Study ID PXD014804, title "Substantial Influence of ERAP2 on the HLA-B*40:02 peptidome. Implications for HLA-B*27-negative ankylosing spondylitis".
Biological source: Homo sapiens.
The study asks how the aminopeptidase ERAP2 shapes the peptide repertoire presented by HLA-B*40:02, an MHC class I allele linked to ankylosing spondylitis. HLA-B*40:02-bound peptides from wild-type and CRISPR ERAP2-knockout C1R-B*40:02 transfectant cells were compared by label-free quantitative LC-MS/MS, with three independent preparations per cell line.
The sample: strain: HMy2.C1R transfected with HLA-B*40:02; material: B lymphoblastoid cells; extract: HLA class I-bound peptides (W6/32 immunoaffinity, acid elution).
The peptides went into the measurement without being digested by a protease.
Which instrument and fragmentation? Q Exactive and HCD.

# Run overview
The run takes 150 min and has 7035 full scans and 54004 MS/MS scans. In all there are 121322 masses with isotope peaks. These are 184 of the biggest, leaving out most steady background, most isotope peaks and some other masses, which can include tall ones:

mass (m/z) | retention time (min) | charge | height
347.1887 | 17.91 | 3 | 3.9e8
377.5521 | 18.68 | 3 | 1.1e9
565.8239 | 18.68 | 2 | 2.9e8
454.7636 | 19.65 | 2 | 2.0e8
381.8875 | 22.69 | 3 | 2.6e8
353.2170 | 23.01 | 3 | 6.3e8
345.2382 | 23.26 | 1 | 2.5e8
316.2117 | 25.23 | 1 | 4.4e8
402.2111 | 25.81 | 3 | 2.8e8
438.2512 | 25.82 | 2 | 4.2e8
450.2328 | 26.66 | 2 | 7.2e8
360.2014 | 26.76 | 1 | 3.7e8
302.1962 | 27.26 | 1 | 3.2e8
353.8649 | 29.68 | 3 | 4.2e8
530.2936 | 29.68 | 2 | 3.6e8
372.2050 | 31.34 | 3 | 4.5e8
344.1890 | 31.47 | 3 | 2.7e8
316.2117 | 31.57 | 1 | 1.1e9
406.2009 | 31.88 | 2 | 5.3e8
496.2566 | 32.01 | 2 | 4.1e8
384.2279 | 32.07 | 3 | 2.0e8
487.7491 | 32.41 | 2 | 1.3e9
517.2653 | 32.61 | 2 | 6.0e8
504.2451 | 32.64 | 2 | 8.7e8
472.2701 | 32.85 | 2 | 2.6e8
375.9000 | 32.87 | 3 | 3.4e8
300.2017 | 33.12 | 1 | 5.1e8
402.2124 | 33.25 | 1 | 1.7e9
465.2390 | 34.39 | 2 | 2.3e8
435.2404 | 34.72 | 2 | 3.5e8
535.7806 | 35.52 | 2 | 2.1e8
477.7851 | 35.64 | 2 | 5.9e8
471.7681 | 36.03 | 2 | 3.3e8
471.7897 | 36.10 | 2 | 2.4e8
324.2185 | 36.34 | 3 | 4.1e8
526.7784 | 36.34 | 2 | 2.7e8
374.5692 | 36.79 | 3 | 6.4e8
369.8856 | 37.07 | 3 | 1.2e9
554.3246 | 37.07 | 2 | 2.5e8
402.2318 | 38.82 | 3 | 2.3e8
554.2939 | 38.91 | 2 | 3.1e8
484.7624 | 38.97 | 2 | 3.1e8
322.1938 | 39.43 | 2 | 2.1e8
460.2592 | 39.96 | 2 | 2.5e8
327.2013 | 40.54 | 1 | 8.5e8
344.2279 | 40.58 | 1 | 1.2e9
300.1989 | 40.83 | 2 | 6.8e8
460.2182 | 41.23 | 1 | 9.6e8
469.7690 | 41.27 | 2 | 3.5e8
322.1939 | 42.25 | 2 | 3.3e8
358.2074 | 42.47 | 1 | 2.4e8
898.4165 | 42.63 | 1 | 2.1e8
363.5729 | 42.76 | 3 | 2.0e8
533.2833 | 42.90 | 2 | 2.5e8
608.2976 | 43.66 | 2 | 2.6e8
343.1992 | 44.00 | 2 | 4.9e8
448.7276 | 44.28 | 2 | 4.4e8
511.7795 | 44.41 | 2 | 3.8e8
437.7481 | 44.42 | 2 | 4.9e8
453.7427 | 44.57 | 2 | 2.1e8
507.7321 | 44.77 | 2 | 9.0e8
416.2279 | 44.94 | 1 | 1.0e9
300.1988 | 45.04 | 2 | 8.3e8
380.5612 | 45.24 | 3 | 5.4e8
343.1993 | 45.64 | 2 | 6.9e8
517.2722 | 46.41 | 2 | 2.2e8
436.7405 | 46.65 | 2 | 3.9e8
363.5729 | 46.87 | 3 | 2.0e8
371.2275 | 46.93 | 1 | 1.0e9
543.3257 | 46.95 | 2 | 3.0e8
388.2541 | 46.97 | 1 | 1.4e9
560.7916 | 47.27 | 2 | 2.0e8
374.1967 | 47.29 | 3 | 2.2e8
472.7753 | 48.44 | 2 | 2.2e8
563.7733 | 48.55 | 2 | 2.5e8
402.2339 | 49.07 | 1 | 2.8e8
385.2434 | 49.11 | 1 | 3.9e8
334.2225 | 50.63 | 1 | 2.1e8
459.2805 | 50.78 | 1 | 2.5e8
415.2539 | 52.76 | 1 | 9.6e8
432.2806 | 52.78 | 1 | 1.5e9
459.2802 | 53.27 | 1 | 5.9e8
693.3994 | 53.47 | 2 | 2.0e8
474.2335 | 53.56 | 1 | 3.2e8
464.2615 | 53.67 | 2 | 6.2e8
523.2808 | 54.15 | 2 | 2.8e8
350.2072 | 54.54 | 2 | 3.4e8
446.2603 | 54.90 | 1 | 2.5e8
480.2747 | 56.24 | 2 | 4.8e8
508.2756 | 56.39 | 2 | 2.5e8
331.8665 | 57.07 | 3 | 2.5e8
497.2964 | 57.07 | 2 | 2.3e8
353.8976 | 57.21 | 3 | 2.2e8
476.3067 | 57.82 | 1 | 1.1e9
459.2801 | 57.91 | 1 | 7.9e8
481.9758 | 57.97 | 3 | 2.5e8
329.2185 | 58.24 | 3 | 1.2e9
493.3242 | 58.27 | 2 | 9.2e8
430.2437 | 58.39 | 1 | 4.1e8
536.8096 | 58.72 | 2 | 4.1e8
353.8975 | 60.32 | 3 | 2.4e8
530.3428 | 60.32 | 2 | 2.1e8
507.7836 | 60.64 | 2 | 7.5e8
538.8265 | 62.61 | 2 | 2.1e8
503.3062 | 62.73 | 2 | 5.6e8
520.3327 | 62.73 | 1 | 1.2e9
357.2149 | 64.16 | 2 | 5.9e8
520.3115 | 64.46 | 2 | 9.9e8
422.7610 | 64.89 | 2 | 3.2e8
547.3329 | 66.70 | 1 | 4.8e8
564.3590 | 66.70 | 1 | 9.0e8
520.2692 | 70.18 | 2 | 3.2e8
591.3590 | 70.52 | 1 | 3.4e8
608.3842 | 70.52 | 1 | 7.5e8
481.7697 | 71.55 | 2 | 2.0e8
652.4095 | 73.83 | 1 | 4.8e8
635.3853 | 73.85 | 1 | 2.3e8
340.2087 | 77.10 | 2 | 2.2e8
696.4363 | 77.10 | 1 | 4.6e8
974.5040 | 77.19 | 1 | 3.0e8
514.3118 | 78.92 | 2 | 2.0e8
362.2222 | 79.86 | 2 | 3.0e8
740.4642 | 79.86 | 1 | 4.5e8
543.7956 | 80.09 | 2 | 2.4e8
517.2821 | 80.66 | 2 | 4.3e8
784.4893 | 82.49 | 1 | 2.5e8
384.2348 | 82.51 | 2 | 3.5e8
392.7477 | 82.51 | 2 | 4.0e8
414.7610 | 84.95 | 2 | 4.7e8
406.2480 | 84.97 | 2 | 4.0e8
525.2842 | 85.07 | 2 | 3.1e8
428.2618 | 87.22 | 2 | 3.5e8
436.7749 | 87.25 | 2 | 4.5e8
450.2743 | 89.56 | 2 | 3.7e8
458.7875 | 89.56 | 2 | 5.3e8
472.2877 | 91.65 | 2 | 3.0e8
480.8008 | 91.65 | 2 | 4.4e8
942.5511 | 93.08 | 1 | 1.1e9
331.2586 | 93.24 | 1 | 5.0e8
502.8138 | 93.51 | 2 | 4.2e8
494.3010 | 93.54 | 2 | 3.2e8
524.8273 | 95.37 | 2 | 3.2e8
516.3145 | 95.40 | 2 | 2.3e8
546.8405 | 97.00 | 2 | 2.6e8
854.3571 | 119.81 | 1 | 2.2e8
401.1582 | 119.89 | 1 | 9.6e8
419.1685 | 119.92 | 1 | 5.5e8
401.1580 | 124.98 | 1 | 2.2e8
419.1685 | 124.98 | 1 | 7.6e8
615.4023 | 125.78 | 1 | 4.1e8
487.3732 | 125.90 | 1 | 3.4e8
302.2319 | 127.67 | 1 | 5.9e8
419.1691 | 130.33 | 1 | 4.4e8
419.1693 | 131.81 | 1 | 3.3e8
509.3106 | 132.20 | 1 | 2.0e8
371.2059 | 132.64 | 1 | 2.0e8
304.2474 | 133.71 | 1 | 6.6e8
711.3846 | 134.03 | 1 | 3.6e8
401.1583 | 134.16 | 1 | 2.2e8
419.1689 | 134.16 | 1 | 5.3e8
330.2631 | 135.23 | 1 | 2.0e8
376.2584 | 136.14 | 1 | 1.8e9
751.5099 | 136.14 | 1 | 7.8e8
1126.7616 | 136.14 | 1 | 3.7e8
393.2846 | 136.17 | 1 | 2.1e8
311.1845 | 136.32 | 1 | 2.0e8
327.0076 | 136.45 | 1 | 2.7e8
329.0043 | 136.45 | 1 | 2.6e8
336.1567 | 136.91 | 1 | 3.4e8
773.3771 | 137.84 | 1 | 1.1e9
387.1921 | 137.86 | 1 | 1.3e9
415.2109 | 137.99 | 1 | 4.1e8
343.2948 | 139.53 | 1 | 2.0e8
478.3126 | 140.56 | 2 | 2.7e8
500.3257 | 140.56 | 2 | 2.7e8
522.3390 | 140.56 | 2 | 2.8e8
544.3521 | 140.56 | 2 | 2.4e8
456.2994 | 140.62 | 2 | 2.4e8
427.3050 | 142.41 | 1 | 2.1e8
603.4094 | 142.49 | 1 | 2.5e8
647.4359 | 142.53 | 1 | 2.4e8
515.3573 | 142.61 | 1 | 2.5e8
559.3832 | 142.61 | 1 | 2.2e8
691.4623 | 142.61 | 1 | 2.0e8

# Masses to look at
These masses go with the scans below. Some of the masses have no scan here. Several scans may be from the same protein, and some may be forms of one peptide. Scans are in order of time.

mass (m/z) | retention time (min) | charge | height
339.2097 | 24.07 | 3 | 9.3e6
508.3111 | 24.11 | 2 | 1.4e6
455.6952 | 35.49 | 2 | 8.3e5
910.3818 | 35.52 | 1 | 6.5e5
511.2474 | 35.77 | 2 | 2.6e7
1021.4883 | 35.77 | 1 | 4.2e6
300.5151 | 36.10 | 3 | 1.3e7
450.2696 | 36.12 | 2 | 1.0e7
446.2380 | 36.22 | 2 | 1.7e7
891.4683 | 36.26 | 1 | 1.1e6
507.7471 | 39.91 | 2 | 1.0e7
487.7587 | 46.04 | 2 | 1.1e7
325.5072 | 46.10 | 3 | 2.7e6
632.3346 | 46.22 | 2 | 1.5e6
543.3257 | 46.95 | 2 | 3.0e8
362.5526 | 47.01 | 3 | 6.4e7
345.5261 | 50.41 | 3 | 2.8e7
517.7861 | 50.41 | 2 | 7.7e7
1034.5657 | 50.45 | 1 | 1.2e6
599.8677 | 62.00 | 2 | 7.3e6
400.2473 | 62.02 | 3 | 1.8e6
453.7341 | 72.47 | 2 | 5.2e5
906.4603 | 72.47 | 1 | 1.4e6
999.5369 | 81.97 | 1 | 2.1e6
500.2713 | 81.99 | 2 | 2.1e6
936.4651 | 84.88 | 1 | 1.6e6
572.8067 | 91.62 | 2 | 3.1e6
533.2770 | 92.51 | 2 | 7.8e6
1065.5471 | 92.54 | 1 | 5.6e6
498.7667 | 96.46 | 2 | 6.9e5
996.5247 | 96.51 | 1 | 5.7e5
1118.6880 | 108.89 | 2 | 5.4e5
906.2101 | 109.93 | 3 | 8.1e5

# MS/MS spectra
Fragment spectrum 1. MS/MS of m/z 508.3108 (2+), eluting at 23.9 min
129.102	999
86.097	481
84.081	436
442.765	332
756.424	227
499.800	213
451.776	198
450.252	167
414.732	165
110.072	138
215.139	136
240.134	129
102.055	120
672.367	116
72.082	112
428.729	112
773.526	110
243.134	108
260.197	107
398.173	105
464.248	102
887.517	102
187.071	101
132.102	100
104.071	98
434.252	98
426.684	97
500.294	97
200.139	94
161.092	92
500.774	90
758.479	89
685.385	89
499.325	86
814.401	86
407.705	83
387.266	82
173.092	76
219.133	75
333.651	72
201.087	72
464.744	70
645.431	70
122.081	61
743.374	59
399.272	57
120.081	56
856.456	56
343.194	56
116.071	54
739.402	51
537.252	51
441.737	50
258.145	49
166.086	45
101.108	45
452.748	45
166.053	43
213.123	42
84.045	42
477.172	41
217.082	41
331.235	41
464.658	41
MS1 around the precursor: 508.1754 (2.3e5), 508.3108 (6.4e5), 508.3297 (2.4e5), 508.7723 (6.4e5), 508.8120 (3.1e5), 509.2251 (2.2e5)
Call: KEKEGIAKI
ID confidence: almost certain
Competing matches: -
Labelled peaks: {"y(1)": 132.102, "y(2)": 260.197, "y(3)": 331.235, "y(7)": 758.479, "y(8)": 887.517, "b(2)": 258.145, "b(6)": 685.385, "b(6)++": 343.194, "b(7)": 756.424, "b(8)++": 442.765, "b(2)-H2O": 240.134, "b(7)-NH3": 739.402, "b(8)-NH3++": 434.252, "a(1)": 101.108, "precursor-NH3++": 499.800, "immonium E-H2O": 84.045, "immonium K-NH3": 84.081, "immonium L/I": 86.097, "immonium E": 102.055}

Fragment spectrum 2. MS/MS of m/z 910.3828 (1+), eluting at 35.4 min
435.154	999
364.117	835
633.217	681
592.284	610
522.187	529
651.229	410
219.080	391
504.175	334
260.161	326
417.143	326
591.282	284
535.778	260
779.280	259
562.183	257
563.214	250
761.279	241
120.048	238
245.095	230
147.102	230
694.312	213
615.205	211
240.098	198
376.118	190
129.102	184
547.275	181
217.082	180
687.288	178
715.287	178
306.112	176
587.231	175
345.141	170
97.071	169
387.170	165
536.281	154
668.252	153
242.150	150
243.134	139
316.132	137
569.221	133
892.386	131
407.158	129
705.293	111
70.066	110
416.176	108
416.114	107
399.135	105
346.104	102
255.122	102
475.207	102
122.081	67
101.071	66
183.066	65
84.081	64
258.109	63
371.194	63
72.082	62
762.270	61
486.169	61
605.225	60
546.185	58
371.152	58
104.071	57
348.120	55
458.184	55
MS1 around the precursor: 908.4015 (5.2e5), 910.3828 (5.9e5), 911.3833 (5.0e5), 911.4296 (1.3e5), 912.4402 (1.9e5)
Call: SEM(ox)ASEQL
ID confidence: almost certain
Competing matches: -
Labelled peaks: {"y(2)": 260.161, "y(5)": 547.275, "y(6)": 694.312, "b(2)": 217.082, "b(3)": 364.117, "b(4)": 435.154, "b(5)": 522.187, "b(6)": 651.229, "y(2)-H2O": 242.150, "y(3)-H2O": 371.194, "b(4)-H2O": 417.143, "b(5)-H2O": 504.175, "b(6)-CH4SO": 587.231, "b(6)-H2O": 633.217, "b(7)-CH4SO": 715.287, "b(7)-H2O": 761.279, "a(4)": 407.158, "int. M(ox)A": 219.080, "int. EQ-H2O": 240.098, "int. EQ": 258.109, "int. M(ox)AS": 306.112, "int. SEQ": 345.141, "int. EM(ox)A": 348.120, "int. ASEQ": 416.176, "immonium Q": 101.071}

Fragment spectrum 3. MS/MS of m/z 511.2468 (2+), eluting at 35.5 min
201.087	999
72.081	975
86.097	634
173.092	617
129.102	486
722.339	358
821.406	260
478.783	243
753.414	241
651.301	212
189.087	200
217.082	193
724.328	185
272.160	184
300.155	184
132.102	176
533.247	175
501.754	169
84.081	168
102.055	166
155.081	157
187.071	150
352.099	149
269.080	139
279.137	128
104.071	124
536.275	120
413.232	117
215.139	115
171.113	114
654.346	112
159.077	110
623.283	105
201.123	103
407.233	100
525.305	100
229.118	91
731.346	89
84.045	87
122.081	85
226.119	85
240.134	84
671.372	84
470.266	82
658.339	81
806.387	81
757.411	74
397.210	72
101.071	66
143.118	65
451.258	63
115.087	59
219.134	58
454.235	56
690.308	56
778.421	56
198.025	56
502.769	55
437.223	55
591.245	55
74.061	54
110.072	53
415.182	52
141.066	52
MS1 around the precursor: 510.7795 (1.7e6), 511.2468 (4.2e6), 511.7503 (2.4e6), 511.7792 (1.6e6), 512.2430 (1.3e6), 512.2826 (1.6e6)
Call: AEVADEKM(ox)L
ID confidence: almost certain
Competing matches: -
Labelled peaks: {"y(1)": 132.102, "y(2)": 279.137, "y(3)": 407.233, "y(4)": 536.275, "y(5)": 651.301, "y(6)": 722.339, "y(7)": 821.406, "b(2)": 201.087, "b(3)": 300.155, "y(2)-CH4SO": 215.139, "y(6)-CH4SO": 658.339, "y(7)-CH4SO": 757.411, "a(2)": 173.092, "a(3)": 272.160, "int. VA-CO": 143.118, "int. AD-CO": 159.077, "int. VA": 171.113, "int. AD": 187.071, "int. EV-CO": 201.123, "int. EV": 229.118, "int. EVAD": 415.182, "immonium V": 72.081, "immonium E-H2O": 84.045, "immonium K-NH3": 84.081, "immonium L/I": 86.097, "immonium E": 102.055}

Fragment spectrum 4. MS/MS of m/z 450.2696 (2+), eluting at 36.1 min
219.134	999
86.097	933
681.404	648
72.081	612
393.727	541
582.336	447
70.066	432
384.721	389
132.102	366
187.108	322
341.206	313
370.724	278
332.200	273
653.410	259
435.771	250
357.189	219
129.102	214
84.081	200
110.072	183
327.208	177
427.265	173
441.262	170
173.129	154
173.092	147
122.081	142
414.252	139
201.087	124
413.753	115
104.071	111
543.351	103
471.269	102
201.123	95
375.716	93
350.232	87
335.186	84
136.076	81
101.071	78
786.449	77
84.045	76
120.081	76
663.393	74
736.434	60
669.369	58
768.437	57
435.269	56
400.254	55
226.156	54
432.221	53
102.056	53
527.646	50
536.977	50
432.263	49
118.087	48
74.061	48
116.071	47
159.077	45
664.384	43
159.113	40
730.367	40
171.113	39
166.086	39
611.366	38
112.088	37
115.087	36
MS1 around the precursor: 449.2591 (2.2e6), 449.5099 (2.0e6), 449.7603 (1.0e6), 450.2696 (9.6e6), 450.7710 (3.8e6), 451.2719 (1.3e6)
Call: AERPKVSL
ID confidence: almost certain
Competing matches: -
Labelled peaks: {"y(1)": 132.102, "y(2)": 219.134, "y(5)": 543.351, "y(6)++": 350.232, "b(2)": 201.087, "b(3)": 357.189, "b(5)": 582.336, "b(6)": 681.404, "b(6)++": 341.206, "b(7)": 768.437, "b(7)++": 384.721, "y(2)-H2O": 201.123, "b(6)-H2O": 663.393, "b(6)-NH3": 664.384, "b(6)-H2O++": 332.200, "b(7)-H2O++": 375.716, "a(2)": 173.092, "a(6)": 653.410, "precursor-H2O++": 441.262, "int. VS-CO": 159.113, "int. VS": 187.108, "int. PK": 226.156, "immonium P": 70.066, "immonium V": 72.081, "immonium E-H2O": 84.045, "immonium K-NH3": 84.081, "immonium L/I": 86.097, "immonium E": 102.056, "immonium R-NH3": 112.088}

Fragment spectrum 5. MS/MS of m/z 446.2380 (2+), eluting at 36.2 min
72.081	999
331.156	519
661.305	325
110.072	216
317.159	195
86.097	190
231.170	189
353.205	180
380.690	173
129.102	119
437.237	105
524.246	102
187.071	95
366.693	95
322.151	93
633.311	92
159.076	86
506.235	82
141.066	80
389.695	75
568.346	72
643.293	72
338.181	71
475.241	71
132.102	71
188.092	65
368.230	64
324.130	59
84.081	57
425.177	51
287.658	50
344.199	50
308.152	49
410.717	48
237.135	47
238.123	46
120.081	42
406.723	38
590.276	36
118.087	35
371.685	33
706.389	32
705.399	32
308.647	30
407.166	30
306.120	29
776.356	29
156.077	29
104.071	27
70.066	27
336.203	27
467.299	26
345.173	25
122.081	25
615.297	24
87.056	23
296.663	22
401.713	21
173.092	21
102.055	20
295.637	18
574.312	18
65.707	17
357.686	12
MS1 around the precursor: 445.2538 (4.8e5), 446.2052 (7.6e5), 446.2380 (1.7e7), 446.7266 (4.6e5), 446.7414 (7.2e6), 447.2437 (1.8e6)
Call: ADHTVHVL
ID confidence: almost certain
Competing matches: -
Labelled peaks: {"y(1)": 132.102, "y(2)": 231.170, "y(3)": 368.230, "y(4)": 467.299, "y(5)": 568.346, "y(6)": 705.399, "y(6)++": 353.205, "y(7)++": 410.717, "b(2)": 187.071, "b(3)": 324.130, "b(4)": 425.177, "b(5)": 524.246, "b(6)": 661.305, "b(6)++": 331.156, "b(7)++": 380.690, "y(6)-H2O++": 344.199, "y(7)-H2O++": 401.713, "b(3)-H2O": 306.120, "b(4)-H2O": 407.166, "b(5)-H2O": 506.235, "b(6)-H2O": 643.293, "b(6)-H2O++": 322.151, "b(7)-H2O++": 371.685, "a(2)": 159.076, "a(6)": 633.311, "precursor-H2O++": 437.237, "int. VH": 237.135, "int. VHV": 336.203, "int. HTV": 338.181, "int. HTVH": 475.241, "immonium V": 72.081, "immonium L/I": 86.097, "immonium H": 110.072}

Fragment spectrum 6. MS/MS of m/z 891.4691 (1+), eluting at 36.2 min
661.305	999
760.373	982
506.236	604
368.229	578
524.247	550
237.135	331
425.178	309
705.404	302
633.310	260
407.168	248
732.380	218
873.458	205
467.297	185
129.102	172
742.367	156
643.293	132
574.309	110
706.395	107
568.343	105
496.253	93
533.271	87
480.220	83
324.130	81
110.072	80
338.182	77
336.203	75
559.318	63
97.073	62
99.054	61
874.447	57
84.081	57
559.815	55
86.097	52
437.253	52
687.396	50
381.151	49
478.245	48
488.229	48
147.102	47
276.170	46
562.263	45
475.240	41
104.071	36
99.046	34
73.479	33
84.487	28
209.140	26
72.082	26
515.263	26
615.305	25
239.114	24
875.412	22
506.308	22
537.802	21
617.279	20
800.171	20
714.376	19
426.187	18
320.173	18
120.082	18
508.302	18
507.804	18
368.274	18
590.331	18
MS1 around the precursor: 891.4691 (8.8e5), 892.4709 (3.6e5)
The same neutral mass as scan 5, in a different charge state and at about the same time. Shared peaks include that scan's b(3), b(4), b(5), b(6), y(3), y(4), y(5) and y(6).
Call: ADHTVHVL
ID confidence: almost certain
Competing matches: -
Labelled peaks: {"y(3)": 368.229, "y(4)": 467.297, "y(5)": 568.343, "y(6)": 705.404, "b(3)": 324.130, "b(4)": 425.178, "b(5)": 524.247, "b(6)": 661.305, "b(7)": 760.373, "y(6)-H2O": 687.396, "b(4)-H2O": 407.168, "b(5)-H2O": 506.236, "b(6)-H2O": 643.293, "b(7)-H2O": 742.367, "a(5)": 496.253, "a(6)": 633.310, "a(7)": 732.380, "precursor-H2O": 873.458, "precursor-NH3": 874.447, "int. VH-CO": 209.140, "int. VH": 237.135, "int. HT": 239.114, "int. HTV-H2O": 320.173, "int. VHV": 336.203, "int. HTV": 338.182, "int. TVHV": 437.253, "int. HTVH": 475.240, "immonium V": 72.082, "immonium L/I": 86.097, "immonium H": 110.072}

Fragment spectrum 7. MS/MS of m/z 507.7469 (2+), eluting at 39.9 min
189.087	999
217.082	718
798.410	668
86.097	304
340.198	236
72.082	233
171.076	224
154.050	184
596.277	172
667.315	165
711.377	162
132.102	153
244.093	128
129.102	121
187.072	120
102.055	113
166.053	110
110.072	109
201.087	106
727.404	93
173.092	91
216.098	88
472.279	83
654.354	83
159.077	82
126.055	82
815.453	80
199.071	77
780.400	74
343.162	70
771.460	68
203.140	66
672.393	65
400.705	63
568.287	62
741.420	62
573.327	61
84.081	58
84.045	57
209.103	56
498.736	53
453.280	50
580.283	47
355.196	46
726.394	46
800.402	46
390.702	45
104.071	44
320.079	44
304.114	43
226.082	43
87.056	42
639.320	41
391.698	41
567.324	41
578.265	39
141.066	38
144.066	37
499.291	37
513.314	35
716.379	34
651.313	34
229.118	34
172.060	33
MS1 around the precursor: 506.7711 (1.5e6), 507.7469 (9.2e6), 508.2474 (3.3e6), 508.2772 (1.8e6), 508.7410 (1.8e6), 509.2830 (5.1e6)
Call: SESGSNLHAL
ID confidence: almost certain
Competing matches: -
Labelled peaks: {"y(1)": 132.102, "y(2)": 203.140, "y(3)": 340.198, "y(4)": 453.280, "y(5)": 567.324, "y(6)": 654.354, "y(7)": 711.377, "y(8)": 798.410, "b(2)": 217.082, "b(3)": 304.114, "y(8)-H2O": 780.400, "y(8)-H2O++": 390.702, "b(2)-H2O": 199.071, "a(2)": 189.087, "precursor-H2O++": 498.736, "int. HA": 209.103, "immonium E-H2O": 84.045, "immonium L/I": 86.097, "immonium N": 87.056, "immonium E": 102.055, "immonium H": 110.072}

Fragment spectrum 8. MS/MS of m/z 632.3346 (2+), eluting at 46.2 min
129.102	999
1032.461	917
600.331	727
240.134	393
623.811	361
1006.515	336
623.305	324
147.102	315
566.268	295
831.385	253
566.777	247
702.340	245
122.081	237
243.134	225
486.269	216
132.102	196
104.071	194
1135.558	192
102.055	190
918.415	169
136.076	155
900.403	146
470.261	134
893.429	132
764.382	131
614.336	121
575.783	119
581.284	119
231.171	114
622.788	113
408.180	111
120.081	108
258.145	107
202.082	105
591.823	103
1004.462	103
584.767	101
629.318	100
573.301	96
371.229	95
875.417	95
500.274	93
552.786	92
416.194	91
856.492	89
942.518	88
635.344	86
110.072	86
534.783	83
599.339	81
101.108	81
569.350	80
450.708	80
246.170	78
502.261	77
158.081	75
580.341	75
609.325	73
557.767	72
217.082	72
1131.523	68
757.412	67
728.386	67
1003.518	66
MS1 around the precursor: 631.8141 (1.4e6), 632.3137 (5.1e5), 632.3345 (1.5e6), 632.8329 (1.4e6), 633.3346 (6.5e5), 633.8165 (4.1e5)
Call: KELEEKVM(ox)EL
ID confidence: highly likely
Competing matches: -
Labelled peaks: {"y(1)": 132.102, "y(3)": 408.180, "y(5)": 635.344, "y(6)": 764.382, "y(7)": 893.429, "y(8)": 1006.515, "y(9)": 1135.558, "b(2)": 258.145, "b(3)": 371.229, "b(4)": 500.274, "b(5)": 629.318, "b(6)": 757.412, "b(8)": 1003.518, "b(8)++": 502.261, "b(9)++": 566.777, "y(2)-H2O": 243.134, "y(7)-H2O": 875.417, "y(8)-CH4SO": 942.518, "b(2)-H2O": 240.134, "a(1)": 101.108, "precursor-CH4SO++": 600.331, "precursor-NH3++": 623.811, "immonium E": 102.055}
Likely interfering peptide: RETVSEESNVL, charge 2, m/z 631.82; its peaks: y(2) 231.171, b(4) 486.269, b(5) 573.301, b(6) 702.340, b(7) 831.385, b(8) 918.415, b(9) 1032.461, b(10) 1131.523

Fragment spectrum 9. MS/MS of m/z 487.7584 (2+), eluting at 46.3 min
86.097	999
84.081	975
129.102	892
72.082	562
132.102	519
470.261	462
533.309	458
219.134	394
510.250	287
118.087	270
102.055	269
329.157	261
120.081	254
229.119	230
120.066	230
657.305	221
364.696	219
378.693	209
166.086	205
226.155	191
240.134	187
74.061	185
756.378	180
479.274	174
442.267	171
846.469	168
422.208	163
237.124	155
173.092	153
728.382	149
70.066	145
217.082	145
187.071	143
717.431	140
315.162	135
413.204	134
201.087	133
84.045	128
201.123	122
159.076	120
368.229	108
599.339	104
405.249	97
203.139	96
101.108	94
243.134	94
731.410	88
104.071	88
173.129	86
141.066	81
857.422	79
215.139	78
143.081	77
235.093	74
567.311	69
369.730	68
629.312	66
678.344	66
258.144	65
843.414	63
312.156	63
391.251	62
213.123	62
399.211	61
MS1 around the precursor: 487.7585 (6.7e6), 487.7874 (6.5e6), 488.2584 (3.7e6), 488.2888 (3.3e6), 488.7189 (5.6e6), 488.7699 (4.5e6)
Call: SERHFVSL
ID confidence: almost certain
Competing matches: -
Labelled peaks: {"y(1)": 132.102, "y(2)": 219.134, "b(2)": 217.082, "b(5)": 657.305, "b(5)++": 329.157, "b(6)": 756.378, "b(6)++": 378.693, "b(7)": 843.414, "b(7)++": 422.208, "y(2)-H2O": 201.123, "b(7)-H2O++": 413.204, "a(5)": 629.312, "a(6)": 728.382, "immonium V": 72.082, "immonium E-H2O": 84.045, "immonium L/I": 86.097, "immonium E": 102.055, "immonium F": 120.081}
Likely interfering peptide: KEALPKAAF, charge 2, m/z 487.79; its peaks: y(1) 166.086, y(2) 237.124, b(2) 258.144, b(4) 442.267, y(5) 533.309, y(7) 717.431, y(8) 846.469

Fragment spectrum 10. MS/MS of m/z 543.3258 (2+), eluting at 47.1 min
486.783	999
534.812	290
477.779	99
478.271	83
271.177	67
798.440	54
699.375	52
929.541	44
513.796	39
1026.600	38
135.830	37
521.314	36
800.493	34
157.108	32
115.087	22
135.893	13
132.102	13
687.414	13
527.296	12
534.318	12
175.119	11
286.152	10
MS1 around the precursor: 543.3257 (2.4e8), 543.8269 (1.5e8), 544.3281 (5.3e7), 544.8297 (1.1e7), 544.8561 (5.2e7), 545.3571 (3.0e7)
Call: REIQTAVRL
ID confidence: almost certain
Competing matches: -
Labelled peaks: {"y(1)": 132.102, "y(6)": 687.414, "y(7)": 800.493, "y(8)": 929.541, "b(2)": 286.152, "b(4)": 527.296, "b(6)": 699.375, "b(7)": 798.440, "b(8)++": 477.779, "y(2)-NH3": 271.177, "precursor-H2O++": 534.318, "precursor-NH3++": 534.812}

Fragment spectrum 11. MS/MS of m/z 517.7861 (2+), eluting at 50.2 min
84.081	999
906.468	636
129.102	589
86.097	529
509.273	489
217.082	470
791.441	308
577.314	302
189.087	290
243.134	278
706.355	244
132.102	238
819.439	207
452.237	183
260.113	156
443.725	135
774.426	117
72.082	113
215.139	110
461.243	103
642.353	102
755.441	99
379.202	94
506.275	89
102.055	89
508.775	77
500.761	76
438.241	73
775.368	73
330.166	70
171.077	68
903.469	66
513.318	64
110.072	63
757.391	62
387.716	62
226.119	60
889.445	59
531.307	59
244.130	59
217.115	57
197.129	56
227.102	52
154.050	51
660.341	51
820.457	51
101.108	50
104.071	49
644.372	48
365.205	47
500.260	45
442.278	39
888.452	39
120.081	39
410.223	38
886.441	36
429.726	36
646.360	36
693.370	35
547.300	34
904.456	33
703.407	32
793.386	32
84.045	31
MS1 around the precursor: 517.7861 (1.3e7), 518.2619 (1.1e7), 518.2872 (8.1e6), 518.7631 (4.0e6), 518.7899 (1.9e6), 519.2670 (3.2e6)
Call: KDFRVQEL
ID confidence: almost certain
Competing matches: -
Labelled peaks: {"y(1)": 132.102, "y(5)": 644.372, "y(6)": 791.441, "y(7)": 906.468, "b(2)": 244.130, "b(4)": 547.300, "b(6)": 774.426, "b(6)++": 387.716, "b(7)": 903.469, "b(7)++": 452.237, "y(2)-H2O": 243.134, "y(7)-H2O": 888.452, "y(7)-NH3": 889.445, "b(2)-H2O": 226.119, "b(2)-NH3": 227.102, "b(6)-NH3++": 379.202, "b(7)-NH3": 886.441, "b(7)-NH3++": 443.725, "a(1)": 101.108, "precursor-H2O++": 508.775, "precursor-NH3++": 509.273, "int. FRVQ": 531.307, "immonium V": 72.082, "immonium E-H2O": 84.045, "immonium K-NH3": 84.081, "immonium L/I": 86.097, "immonium E": 102.055, "immonium F": 120.081}
Likely interfering peptide: SELEAARM(ox)L, charge 2, m/z 518.26; its peaks: b(2) 217.082, b(3) 330.166, y(4) 506.275, y(5) 577.314, y(6) 706.355, y(7) 819.439

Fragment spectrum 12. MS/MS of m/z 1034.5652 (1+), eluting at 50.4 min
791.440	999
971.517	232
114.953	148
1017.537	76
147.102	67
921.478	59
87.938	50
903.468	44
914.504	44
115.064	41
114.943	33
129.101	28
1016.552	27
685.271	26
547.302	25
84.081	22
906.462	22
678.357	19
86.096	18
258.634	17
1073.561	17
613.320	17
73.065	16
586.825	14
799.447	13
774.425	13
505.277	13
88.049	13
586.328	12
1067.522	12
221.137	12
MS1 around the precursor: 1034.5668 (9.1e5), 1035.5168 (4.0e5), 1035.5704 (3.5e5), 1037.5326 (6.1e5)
The same neutral mass as scan 11, in a different charge state and at about the same time. Shared peaks include that scan's b(4), b(6), b(7), y(6) and y(7).
Call: KDFRVQEL
ID confidence: almost certain
Competing matches: -
Labelled peaks: {"y(6)": 791.440, "y(7)": 906.462, "b(4)": 547.302, "b(6)": 774.425, "b(7)": 903.468, "precursor-H2O": 1016.552, "precursor-NH3": 1017.537, "immonium K-NH3": 84.081, "immonium L/I": 86.096}

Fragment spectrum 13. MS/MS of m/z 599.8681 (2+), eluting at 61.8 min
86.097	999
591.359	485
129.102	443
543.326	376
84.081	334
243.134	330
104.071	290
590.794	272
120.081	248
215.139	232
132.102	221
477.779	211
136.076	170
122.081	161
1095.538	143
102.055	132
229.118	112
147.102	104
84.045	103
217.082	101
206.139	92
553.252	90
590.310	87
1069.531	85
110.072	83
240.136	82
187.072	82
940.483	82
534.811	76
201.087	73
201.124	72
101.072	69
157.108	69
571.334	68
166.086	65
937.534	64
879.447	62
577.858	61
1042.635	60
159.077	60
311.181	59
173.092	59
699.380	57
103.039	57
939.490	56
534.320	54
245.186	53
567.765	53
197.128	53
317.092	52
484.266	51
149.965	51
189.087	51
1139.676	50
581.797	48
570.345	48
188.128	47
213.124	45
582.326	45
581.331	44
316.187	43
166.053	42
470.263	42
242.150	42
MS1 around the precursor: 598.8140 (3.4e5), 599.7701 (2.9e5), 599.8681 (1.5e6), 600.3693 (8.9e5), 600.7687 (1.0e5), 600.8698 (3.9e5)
Against scan 10, this peptide measures about 113.08 Da heavier. Shared peaks include that scan's b(6), b(8)++ and y(1). Moved by the same mass: that scan's y(8) to 1042.635 (y(9) here).
Call: REIQTAVRLL
ID confidence: highly likely
Competing matches: -
Labelled peaks: {"y(1)": 132.102, "y(2)": 245.186, "y(9)": 1042.635, "b(6)": 699.380, "b(8)++": 477.779, "b(9)++": 534.320, "precursor-NH3++": 591.359, "immonium E-H2O": 84.045, "immonium L/I": 86.097, "immonium Q": 101.072, "immonium E": 102.055}

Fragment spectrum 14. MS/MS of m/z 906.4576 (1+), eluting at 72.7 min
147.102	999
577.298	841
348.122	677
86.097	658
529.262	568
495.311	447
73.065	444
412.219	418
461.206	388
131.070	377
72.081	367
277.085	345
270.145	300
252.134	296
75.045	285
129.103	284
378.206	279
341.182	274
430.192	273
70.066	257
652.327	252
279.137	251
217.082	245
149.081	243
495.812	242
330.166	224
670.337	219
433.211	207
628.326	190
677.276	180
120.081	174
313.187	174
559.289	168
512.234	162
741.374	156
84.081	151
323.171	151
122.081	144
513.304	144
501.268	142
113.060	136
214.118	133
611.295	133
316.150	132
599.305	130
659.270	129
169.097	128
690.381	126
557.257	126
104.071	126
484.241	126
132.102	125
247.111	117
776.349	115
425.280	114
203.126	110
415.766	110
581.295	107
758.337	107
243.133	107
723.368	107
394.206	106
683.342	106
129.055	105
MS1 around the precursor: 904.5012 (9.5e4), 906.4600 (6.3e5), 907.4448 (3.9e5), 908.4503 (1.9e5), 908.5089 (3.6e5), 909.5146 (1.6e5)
Call: SELPATAAF
ID confidence: almost certain
Competing matches: -
Labelled peaks: {"y(6)": 577.298, "y(7)": 690.381, "b(2)": 217.082, "b(3)": 330.166, "b(6)": 599.305, "b(7)": 670.337, "b(8)": 741.374, "y(6)-H2O": 559.289, "b(6)-H2O": 581.295, "b(7)-H2O": 652.327, "b(8)-H2O": 723.368, "int. PAT-H2O": 252.134, "int. PAT": 270.145, "int. PATA": 341.182, "int. PATAA": 412.219, "immonium P": 70.066, "immonium L/I": 86.097, "immonium F": 120.081}
Likely interfering peptide: TDVNVVM(ox)L, charge 1, m/z 906.46; its peaks: y(1) 132.102, y(2) 279.137, b(3) 316.150, y(3) 378.206, b(4) 430.192, b(5) 529.262, b(6) 628.326

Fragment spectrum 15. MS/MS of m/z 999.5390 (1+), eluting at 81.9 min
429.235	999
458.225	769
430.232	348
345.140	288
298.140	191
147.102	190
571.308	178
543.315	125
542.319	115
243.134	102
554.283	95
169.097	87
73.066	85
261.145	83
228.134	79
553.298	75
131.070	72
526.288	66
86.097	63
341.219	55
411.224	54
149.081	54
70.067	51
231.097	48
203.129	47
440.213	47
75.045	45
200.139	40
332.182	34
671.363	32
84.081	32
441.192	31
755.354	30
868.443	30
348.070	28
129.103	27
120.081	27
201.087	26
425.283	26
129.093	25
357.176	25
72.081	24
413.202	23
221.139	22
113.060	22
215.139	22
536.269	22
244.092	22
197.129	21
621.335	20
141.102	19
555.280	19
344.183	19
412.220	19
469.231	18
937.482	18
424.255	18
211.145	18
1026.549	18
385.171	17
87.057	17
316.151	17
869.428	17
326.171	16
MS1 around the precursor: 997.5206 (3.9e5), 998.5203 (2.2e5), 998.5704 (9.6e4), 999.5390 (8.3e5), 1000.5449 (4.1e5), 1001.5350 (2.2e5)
Call: TENIIPAEI
ID confidence: almost certain
Competing matches: -
Labelled peaks: {"y(2)": 261.145, "y(3)": 332.182, "y(4)": 429.235, "y(5)": 542.319, "b(2)": 231.097, "b(3)": 345.140, "b(4)": 458.225, "b(5)": 571.308, "b(8)": 868.443, "y(2)-H2O": 243.134, "y(4)-H2O": 411.224, "b(4)-H2O": 440.213, "b(5)-H2O": 553.298, "b(5)-NH3": 554.283, "a(4)": 430.232, "a(5)": 543.315, "int. PA-CO": 141.102, "int. PA": 169.097, "int. NI-CO": 200.139, "int. AE": 201.087, "int. IP": 211.145, "int. NI": 228.134, "int. EN": 244.092, "int. PAE": 298.140, "int. NII": 341.219, "int. ENI": 357.176, "immonium P": 70.067, "immonium L/I": 86.097, "immonium N": 87.057}

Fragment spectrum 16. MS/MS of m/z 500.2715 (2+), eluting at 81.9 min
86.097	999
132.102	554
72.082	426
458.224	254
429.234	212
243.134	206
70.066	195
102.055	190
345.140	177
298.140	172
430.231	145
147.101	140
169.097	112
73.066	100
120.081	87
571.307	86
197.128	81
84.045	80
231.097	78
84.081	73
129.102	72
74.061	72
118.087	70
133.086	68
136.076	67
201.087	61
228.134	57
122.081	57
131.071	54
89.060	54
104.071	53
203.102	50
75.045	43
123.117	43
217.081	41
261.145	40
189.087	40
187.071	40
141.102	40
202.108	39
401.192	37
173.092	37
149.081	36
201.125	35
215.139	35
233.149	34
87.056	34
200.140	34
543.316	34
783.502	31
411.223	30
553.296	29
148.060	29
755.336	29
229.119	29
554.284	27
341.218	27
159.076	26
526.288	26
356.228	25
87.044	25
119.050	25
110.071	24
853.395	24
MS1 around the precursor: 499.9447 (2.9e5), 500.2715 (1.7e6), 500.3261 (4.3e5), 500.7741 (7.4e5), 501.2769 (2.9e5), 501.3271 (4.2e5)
Same neutral mass as scan 15, in a different charge state and at about the same time. Shared peaks include that scan's b(2), b(3), b(4), b(5), y(2) and y(4).
Call: TENIIPAEI
ID confidence: almost certain
Competing matches: -
Labelled peaks: {"y(1)": 132.102, "y(2)": 261.145, "y(4)": 429.234, "b(2)": 231.097, "b(3)": 345.140, "b(4)": 458.224, "b(5)": 571.307, "y(2)-H2O": 243.134, "y(4)-H2O": 411.223, "b(5)-H2O": 553.296, "b(5)-NH3": 554.284, "a(1)": 74.061, "a(2)": 203.102, "a(4)": 430.231, "a(5)": 543.316, "int. PA-CO": 141.102, "int. PA": 169.097, "int. AE-CO": 173.092, "int. NI-CO": 200.140, "int. AE": 201.087, "int. NI": 228.134, "int. PAE": 298.140, "int. NII": 341.218, "immonium P": 70.066, "immonium E-H2O": 84.045, "immonium L/I": 86.097, "immonium N": 87.056, "immonium E": 102.055}

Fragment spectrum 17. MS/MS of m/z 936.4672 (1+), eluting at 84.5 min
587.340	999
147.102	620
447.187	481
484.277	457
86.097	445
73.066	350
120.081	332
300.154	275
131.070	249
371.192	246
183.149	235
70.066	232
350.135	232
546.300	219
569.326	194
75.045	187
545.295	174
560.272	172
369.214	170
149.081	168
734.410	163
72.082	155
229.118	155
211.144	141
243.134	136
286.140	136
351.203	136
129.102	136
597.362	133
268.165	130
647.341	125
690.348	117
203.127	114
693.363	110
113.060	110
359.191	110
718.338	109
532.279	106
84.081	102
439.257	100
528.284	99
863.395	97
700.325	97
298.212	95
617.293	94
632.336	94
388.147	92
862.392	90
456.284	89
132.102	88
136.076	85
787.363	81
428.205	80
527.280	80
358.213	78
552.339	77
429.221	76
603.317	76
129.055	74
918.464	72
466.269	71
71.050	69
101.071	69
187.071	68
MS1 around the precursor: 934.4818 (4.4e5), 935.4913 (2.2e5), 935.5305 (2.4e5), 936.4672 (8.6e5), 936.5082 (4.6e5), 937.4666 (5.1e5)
Call: SDFPIGTSL
ID confidence: almost certain
Competing matches: -
Labelled peaks: {"y(1)": 132.102, "y(6)": 587.340, "y(7)": 734.410, "b(3)": 350.135, "b(4)": 447.187, "b(5)": 560.272, "b(6)": 617.293, "b(7)": 718.338, "y(4)-H2O": 359.191, "y(6)-H2O": 569.326, "b(7)-H2O": 700.325, "b(8)-H2O": 787.363, "a(5)": 532.279, "a(7)": 690.348, "precursor-H2O": 918.464, "int. PIG": 268.165, "int. FPI": 358.213, "int. PIGT": 369.214, "immonium P": 70.066, "immonium L/I": 86.097, "immonium F": 120.081}

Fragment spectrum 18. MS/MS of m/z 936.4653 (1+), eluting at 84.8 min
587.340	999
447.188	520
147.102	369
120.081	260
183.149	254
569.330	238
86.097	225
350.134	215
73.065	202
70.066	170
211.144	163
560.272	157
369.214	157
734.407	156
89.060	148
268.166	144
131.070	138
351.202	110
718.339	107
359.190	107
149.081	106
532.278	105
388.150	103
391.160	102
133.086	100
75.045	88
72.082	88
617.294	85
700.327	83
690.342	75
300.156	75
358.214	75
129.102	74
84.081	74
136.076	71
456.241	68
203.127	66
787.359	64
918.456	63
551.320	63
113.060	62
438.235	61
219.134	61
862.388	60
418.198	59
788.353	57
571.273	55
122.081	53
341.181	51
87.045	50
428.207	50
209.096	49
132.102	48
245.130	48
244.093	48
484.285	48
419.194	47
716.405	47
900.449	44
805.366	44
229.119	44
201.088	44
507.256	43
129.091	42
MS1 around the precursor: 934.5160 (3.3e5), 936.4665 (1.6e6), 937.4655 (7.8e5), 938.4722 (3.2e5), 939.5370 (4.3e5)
Same precursor as scan 17 and at about the same time. Shared peaks include that scan's b(3), b(4), b(5), b(6), b(7), y(1), y(6) and y(7).
Call: SDFPIGTSL
ID confidence: almost certain
Competing matches: -
Labelled peaks: {"y(1)": 132.102, "y(2)": 219.134, "y(6)": 587.340, "y(7)": 734.407, "b(3)": 350.134, "b(4)": 447.188, "b(5)": 560.272, "b(6)": 617.294, "b(7)": 718.339, "b(8)": 805.366, "y(4)-H2O": 359.190, "y(6)-H2O": 569.330, "b(7)-H2O": 700.327, "b(8)-H2O": 787.359, "a(4)": 419.194, "a(5)": 532.278, "a(7)": 690.342, "precursor-H2O": 918.456, "int. PI-CO": 183.149, "int. PI": 211.144, "int. FP": 245.130, "int. PIG": 268.166, "int. FPI": 358.214, "int. PIGT": 369.214, "int. PIGTS": 456.241, "immonium P": 70.066, "immonium L/I": 86.097, "immonium F": 120.081}

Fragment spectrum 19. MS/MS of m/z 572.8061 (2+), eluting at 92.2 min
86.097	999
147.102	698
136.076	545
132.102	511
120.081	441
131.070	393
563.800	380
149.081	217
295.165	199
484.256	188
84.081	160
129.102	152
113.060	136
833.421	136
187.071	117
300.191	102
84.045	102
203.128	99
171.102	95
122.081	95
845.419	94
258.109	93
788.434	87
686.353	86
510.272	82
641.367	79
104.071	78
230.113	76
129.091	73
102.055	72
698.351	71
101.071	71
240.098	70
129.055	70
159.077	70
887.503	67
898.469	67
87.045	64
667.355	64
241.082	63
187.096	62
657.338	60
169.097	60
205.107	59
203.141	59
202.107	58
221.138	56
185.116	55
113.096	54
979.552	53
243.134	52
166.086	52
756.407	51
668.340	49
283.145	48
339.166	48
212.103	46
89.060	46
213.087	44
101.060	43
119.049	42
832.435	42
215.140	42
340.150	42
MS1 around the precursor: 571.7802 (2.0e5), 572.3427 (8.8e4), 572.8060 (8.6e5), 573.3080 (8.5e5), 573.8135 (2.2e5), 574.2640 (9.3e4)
Call: QEVFKAFYL
ID confidence: almost certain
Competing matches: -
Labelled peaks: {"y(1)": 132.102, "y(2)": 295.165, "y(5)": 641.367, "y(6)": 788.434, "y(7)": 887.503, "b(2)": 258.109, "b(2)-H2O": 240.098, "b(2)-NH3": 241.082, "b(3)-H2O": 339.166, "b(3)-NH3": 340.150, "b(6)-NH3": 686.353, "b(7)-H2O": 832.435, "b(7)-NH3": 833.421, "a(1)": 101.071, "a(2)": 230.113, "precursor-H2O++": 563.800, "int. KAFY": 510.272, "immonium E-H2O": 84.045, "immonium K-NH3": 84.081, "immonium L/I": 86.097, "immonium E": 102.055, "immonium F": 120.081, "immonium Y": 136.076}

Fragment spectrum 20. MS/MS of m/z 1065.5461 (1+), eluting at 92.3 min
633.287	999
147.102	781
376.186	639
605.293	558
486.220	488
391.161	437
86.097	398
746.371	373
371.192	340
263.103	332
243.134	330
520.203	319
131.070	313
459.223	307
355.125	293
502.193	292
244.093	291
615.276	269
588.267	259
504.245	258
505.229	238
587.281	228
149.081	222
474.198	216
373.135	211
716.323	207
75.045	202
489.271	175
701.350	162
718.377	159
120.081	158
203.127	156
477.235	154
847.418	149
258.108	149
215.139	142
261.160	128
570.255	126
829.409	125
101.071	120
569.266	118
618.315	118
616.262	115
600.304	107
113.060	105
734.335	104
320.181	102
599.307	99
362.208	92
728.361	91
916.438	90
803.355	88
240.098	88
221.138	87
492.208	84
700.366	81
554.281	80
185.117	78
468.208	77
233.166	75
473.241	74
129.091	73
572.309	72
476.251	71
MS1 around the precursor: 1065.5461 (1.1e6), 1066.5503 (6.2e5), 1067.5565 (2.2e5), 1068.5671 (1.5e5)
Call: IEQDFITSL
ID confidence: almost certain
Competing matches: -
Labelled peaks: {"y(3)": 320.181, "b(2)": 243.134, "b(3)": 371.192, "b(4)": 486.220, "b(5)": 633.287, "b(6)": 746.371, "b(7)": 847.418, "b(4)-H2O": 468.208, "b(5)-H2O": 615.276, "b(5)-NH3": 616.262, "b(6)-H2O": 728.361, "b(7)-H2O": 829.409, "b(8)-H2O": 916.438, "a(2)": 215.139, "a(5)": 605.293, "a(6)": 718.377, "int. EQD-H2O": 355.125, "int. FIT": 362.208, "int. EQD": 373.135, "int. DFI": 376.186, "int. QDF": 391.161, "int. DFIT": 477.235, "int. QDFI": 504.245, "int. EQDF": 520.203, "immonium L/I": 86.097, "immonium Q": 101.071, "immonium F": 120.081}

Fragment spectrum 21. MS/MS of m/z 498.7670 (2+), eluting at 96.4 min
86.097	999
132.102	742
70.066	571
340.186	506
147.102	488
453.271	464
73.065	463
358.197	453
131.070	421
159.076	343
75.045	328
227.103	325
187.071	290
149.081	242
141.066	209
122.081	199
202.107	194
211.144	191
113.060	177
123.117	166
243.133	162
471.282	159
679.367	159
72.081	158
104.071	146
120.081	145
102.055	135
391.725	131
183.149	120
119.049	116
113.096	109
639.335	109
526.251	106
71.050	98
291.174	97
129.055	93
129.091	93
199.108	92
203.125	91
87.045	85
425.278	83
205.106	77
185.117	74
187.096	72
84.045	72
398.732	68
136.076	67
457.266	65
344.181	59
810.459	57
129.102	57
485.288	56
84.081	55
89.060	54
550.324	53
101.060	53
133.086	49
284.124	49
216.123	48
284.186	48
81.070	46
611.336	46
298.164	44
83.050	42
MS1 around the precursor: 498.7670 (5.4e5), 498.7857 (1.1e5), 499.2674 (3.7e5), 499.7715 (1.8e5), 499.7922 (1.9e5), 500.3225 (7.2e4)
Call: GEPLELPEL
ID confidence: almost certain
Competing matches: -
Labelled peaks: {"y(1)": 132.102, "y(3)": 358.197, "y(4)": 471.282, "y(7)": 810.459, "b(2)": 187.071, "b(3)": 284.124, "b(5)": 526.251, "b(6)": 639.335, "y(2)-H2O": 243.133, "y(3)-H2O": 340.186, "y(4)-H2O": 453.271, "a(2)": 159.076, "a(6)": 611.336, "int. PL-CO": 183.149, "int. EP-CO": 199.108, "int. PL": 211.144, "int. EP": 227.103, "int. PLELP": 550.324, "int. PLELPE": 679.367, "immonium P": 70.066, "immonium E-H2O": 84.045, "immonium L/I": 86.097, "immonium E": 102.055}

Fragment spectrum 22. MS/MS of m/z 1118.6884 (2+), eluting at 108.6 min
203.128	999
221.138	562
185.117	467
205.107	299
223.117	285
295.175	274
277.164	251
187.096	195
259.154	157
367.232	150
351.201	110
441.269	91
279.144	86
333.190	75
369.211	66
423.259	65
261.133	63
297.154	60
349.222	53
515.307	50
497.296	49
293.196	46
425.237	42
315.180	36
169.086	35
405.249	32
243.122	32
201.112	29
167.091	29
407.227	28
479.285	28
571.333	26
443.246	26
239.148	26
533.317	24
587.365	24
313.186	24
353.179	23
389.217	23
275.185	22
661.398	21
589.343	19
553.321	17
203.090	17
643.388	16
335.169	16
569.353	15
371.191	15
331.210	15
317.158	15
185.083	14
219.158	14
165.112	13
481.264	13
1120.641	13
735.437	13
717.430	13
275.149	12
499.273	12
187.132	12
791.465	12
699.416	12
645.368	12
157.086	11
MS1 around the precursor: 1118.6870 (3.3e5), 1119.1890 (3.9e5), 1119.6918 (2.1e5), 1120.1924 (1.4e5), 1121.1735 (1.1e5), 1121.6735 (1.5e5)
Call: no reliable match

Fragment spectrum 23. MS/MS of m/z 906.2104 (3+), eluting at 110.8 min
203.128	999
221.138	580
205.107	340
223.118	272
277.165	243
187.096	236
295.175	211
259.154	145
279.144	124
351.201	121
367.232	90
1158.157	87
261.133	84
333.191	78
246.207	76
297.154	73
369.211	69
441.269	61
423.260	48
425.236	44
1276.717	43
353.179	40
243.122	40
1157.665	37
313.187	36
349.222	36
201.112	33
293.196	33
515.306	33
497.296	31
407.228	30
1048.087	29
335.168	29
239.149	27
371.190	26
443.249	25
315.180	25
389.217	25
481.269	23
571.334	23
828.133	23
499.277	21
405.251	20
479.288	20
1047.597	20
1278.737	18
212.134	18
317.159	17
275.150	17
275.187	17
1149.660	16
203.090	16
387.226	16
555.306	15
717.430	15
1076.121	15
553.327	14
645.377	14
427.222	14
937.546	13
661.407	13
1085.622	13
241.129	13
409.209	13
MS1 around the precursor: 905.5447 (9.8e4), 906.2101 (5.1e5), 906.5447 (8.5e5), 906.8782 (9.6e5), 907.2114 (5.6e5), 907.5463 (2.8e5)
Call: no peptide assigned

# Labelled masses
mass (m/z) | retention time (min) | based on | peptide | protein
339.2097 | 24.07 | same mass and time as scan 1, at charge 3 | KEKEGIAKI | LY75
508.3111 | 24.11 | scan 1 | KEKEGIAKI | LY75
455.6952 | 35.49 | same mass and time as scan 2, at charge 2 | SEM(ox)ASEQL | GLE1
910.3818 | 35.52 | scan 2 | SEM(ox)ASEQL | GLE1
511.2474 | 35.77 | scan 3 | AEVADEKM(ox)L | NCAPH
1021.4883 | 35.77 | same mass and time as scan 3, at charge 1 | AEVADEKM(ox)L | NCAPH
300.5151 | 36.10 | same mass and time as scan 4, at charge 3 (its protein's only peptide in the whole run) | AERPKVSL | JADE2 (rests on one peptide)
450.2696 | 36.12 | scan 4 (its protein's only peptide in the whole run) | AERPKVSL | JADE2 (rests on one peptide)
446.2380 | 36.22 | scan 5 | ADHTVHVL | ARHGAP11A (or a close relative)
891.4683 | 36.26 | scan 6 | ADHTVHVL | ARHGAP11A (or a close relative)
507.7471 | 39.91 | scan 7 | SESGSNLHAL | ARHGAP11A
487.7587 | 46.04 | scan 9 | SERHFVSL | LY75
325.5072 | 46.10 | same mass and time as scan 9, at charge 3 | SERHFVSL | LY75
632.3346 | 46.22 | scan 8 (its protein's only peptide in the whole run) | KELEEKVM(ox)EL | EPB41 (rests on one peptide)
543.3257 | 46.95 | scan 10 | REIQTAVRL | H2BC11 (or a close relative)
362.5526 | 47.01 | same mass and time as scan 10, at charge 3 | REIQTAVRL | H2BC11 (or a close relative)
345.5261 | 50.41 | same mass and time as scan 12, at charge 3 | KDFRVQEL | NFYC
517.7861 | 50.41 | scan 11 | KDFRVQEL | NFYC
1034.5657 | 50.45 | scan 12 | KDFRVQEL | NFYC
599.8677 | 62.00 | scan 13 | REIQTAVRLL | H2BC11 (or a close relative)
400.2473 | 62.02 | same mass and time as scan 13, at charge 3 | REIQTAVRLL | H2BC11 (or a close relative)
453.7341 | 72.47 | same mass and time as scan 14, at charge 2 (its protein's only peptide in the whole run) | SELPATAAF | ZC3H12A (rests on one peptide)
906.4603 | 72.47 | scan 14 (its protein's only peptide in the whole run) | SELPATAAF | ZC3H12A (rests on one peptide)
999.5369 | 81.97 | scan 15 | TENIIPAEI | DOCK2
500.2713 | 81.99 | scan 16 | TENIIPAEI | DOCK2
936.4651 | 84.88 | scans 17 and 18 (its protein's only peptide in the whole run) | SDFPIGTSL | CR1 (rests on one peptide)
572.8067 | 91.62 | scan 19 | QEVFKAFYL | CUL4A
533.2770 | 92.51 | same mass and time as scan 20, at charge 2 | IEQDFITSL | LY75
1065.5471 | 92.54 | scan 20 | IEQDFITSL | LY75
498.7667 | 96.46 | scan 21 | GEPLELPEL | NCAPH
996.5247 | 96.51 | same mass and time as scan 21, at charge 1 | GEPLELPEL | NCAPH
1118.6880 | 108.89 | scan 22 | unassigned | -
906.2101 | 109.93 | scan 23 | unassigned | -

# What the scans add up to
- Scans 1, 9 and 20: 3 peptides of Lymphocyte antigen 75 (LY75, O60449). These scans cover residues 267-275, 994-1002 and 1081-1088 of its 1722 residues.
- Scans 3 and 21: 2 peptides of Condensin complex subunit 2 (NCAPH, Q15003). These scans cover residues 286-294 and 679-687 of its 741 residues.
- Scans 5, 6 and 7: 2 peptides of Rho GTPase-activating protein 11A (ARHGAP11A, Q6P4F7). These scans cover residues 164-171 and 604-613 of its 1023 residues. 1 of the peptides could also come from a close relative.
- Scans 10 and 13: 2 peptides of Histone H2B type 1-J (H2BC11, P06899). These scans cover residues 93-102 of its 126 residues. Each could also come from a close relative.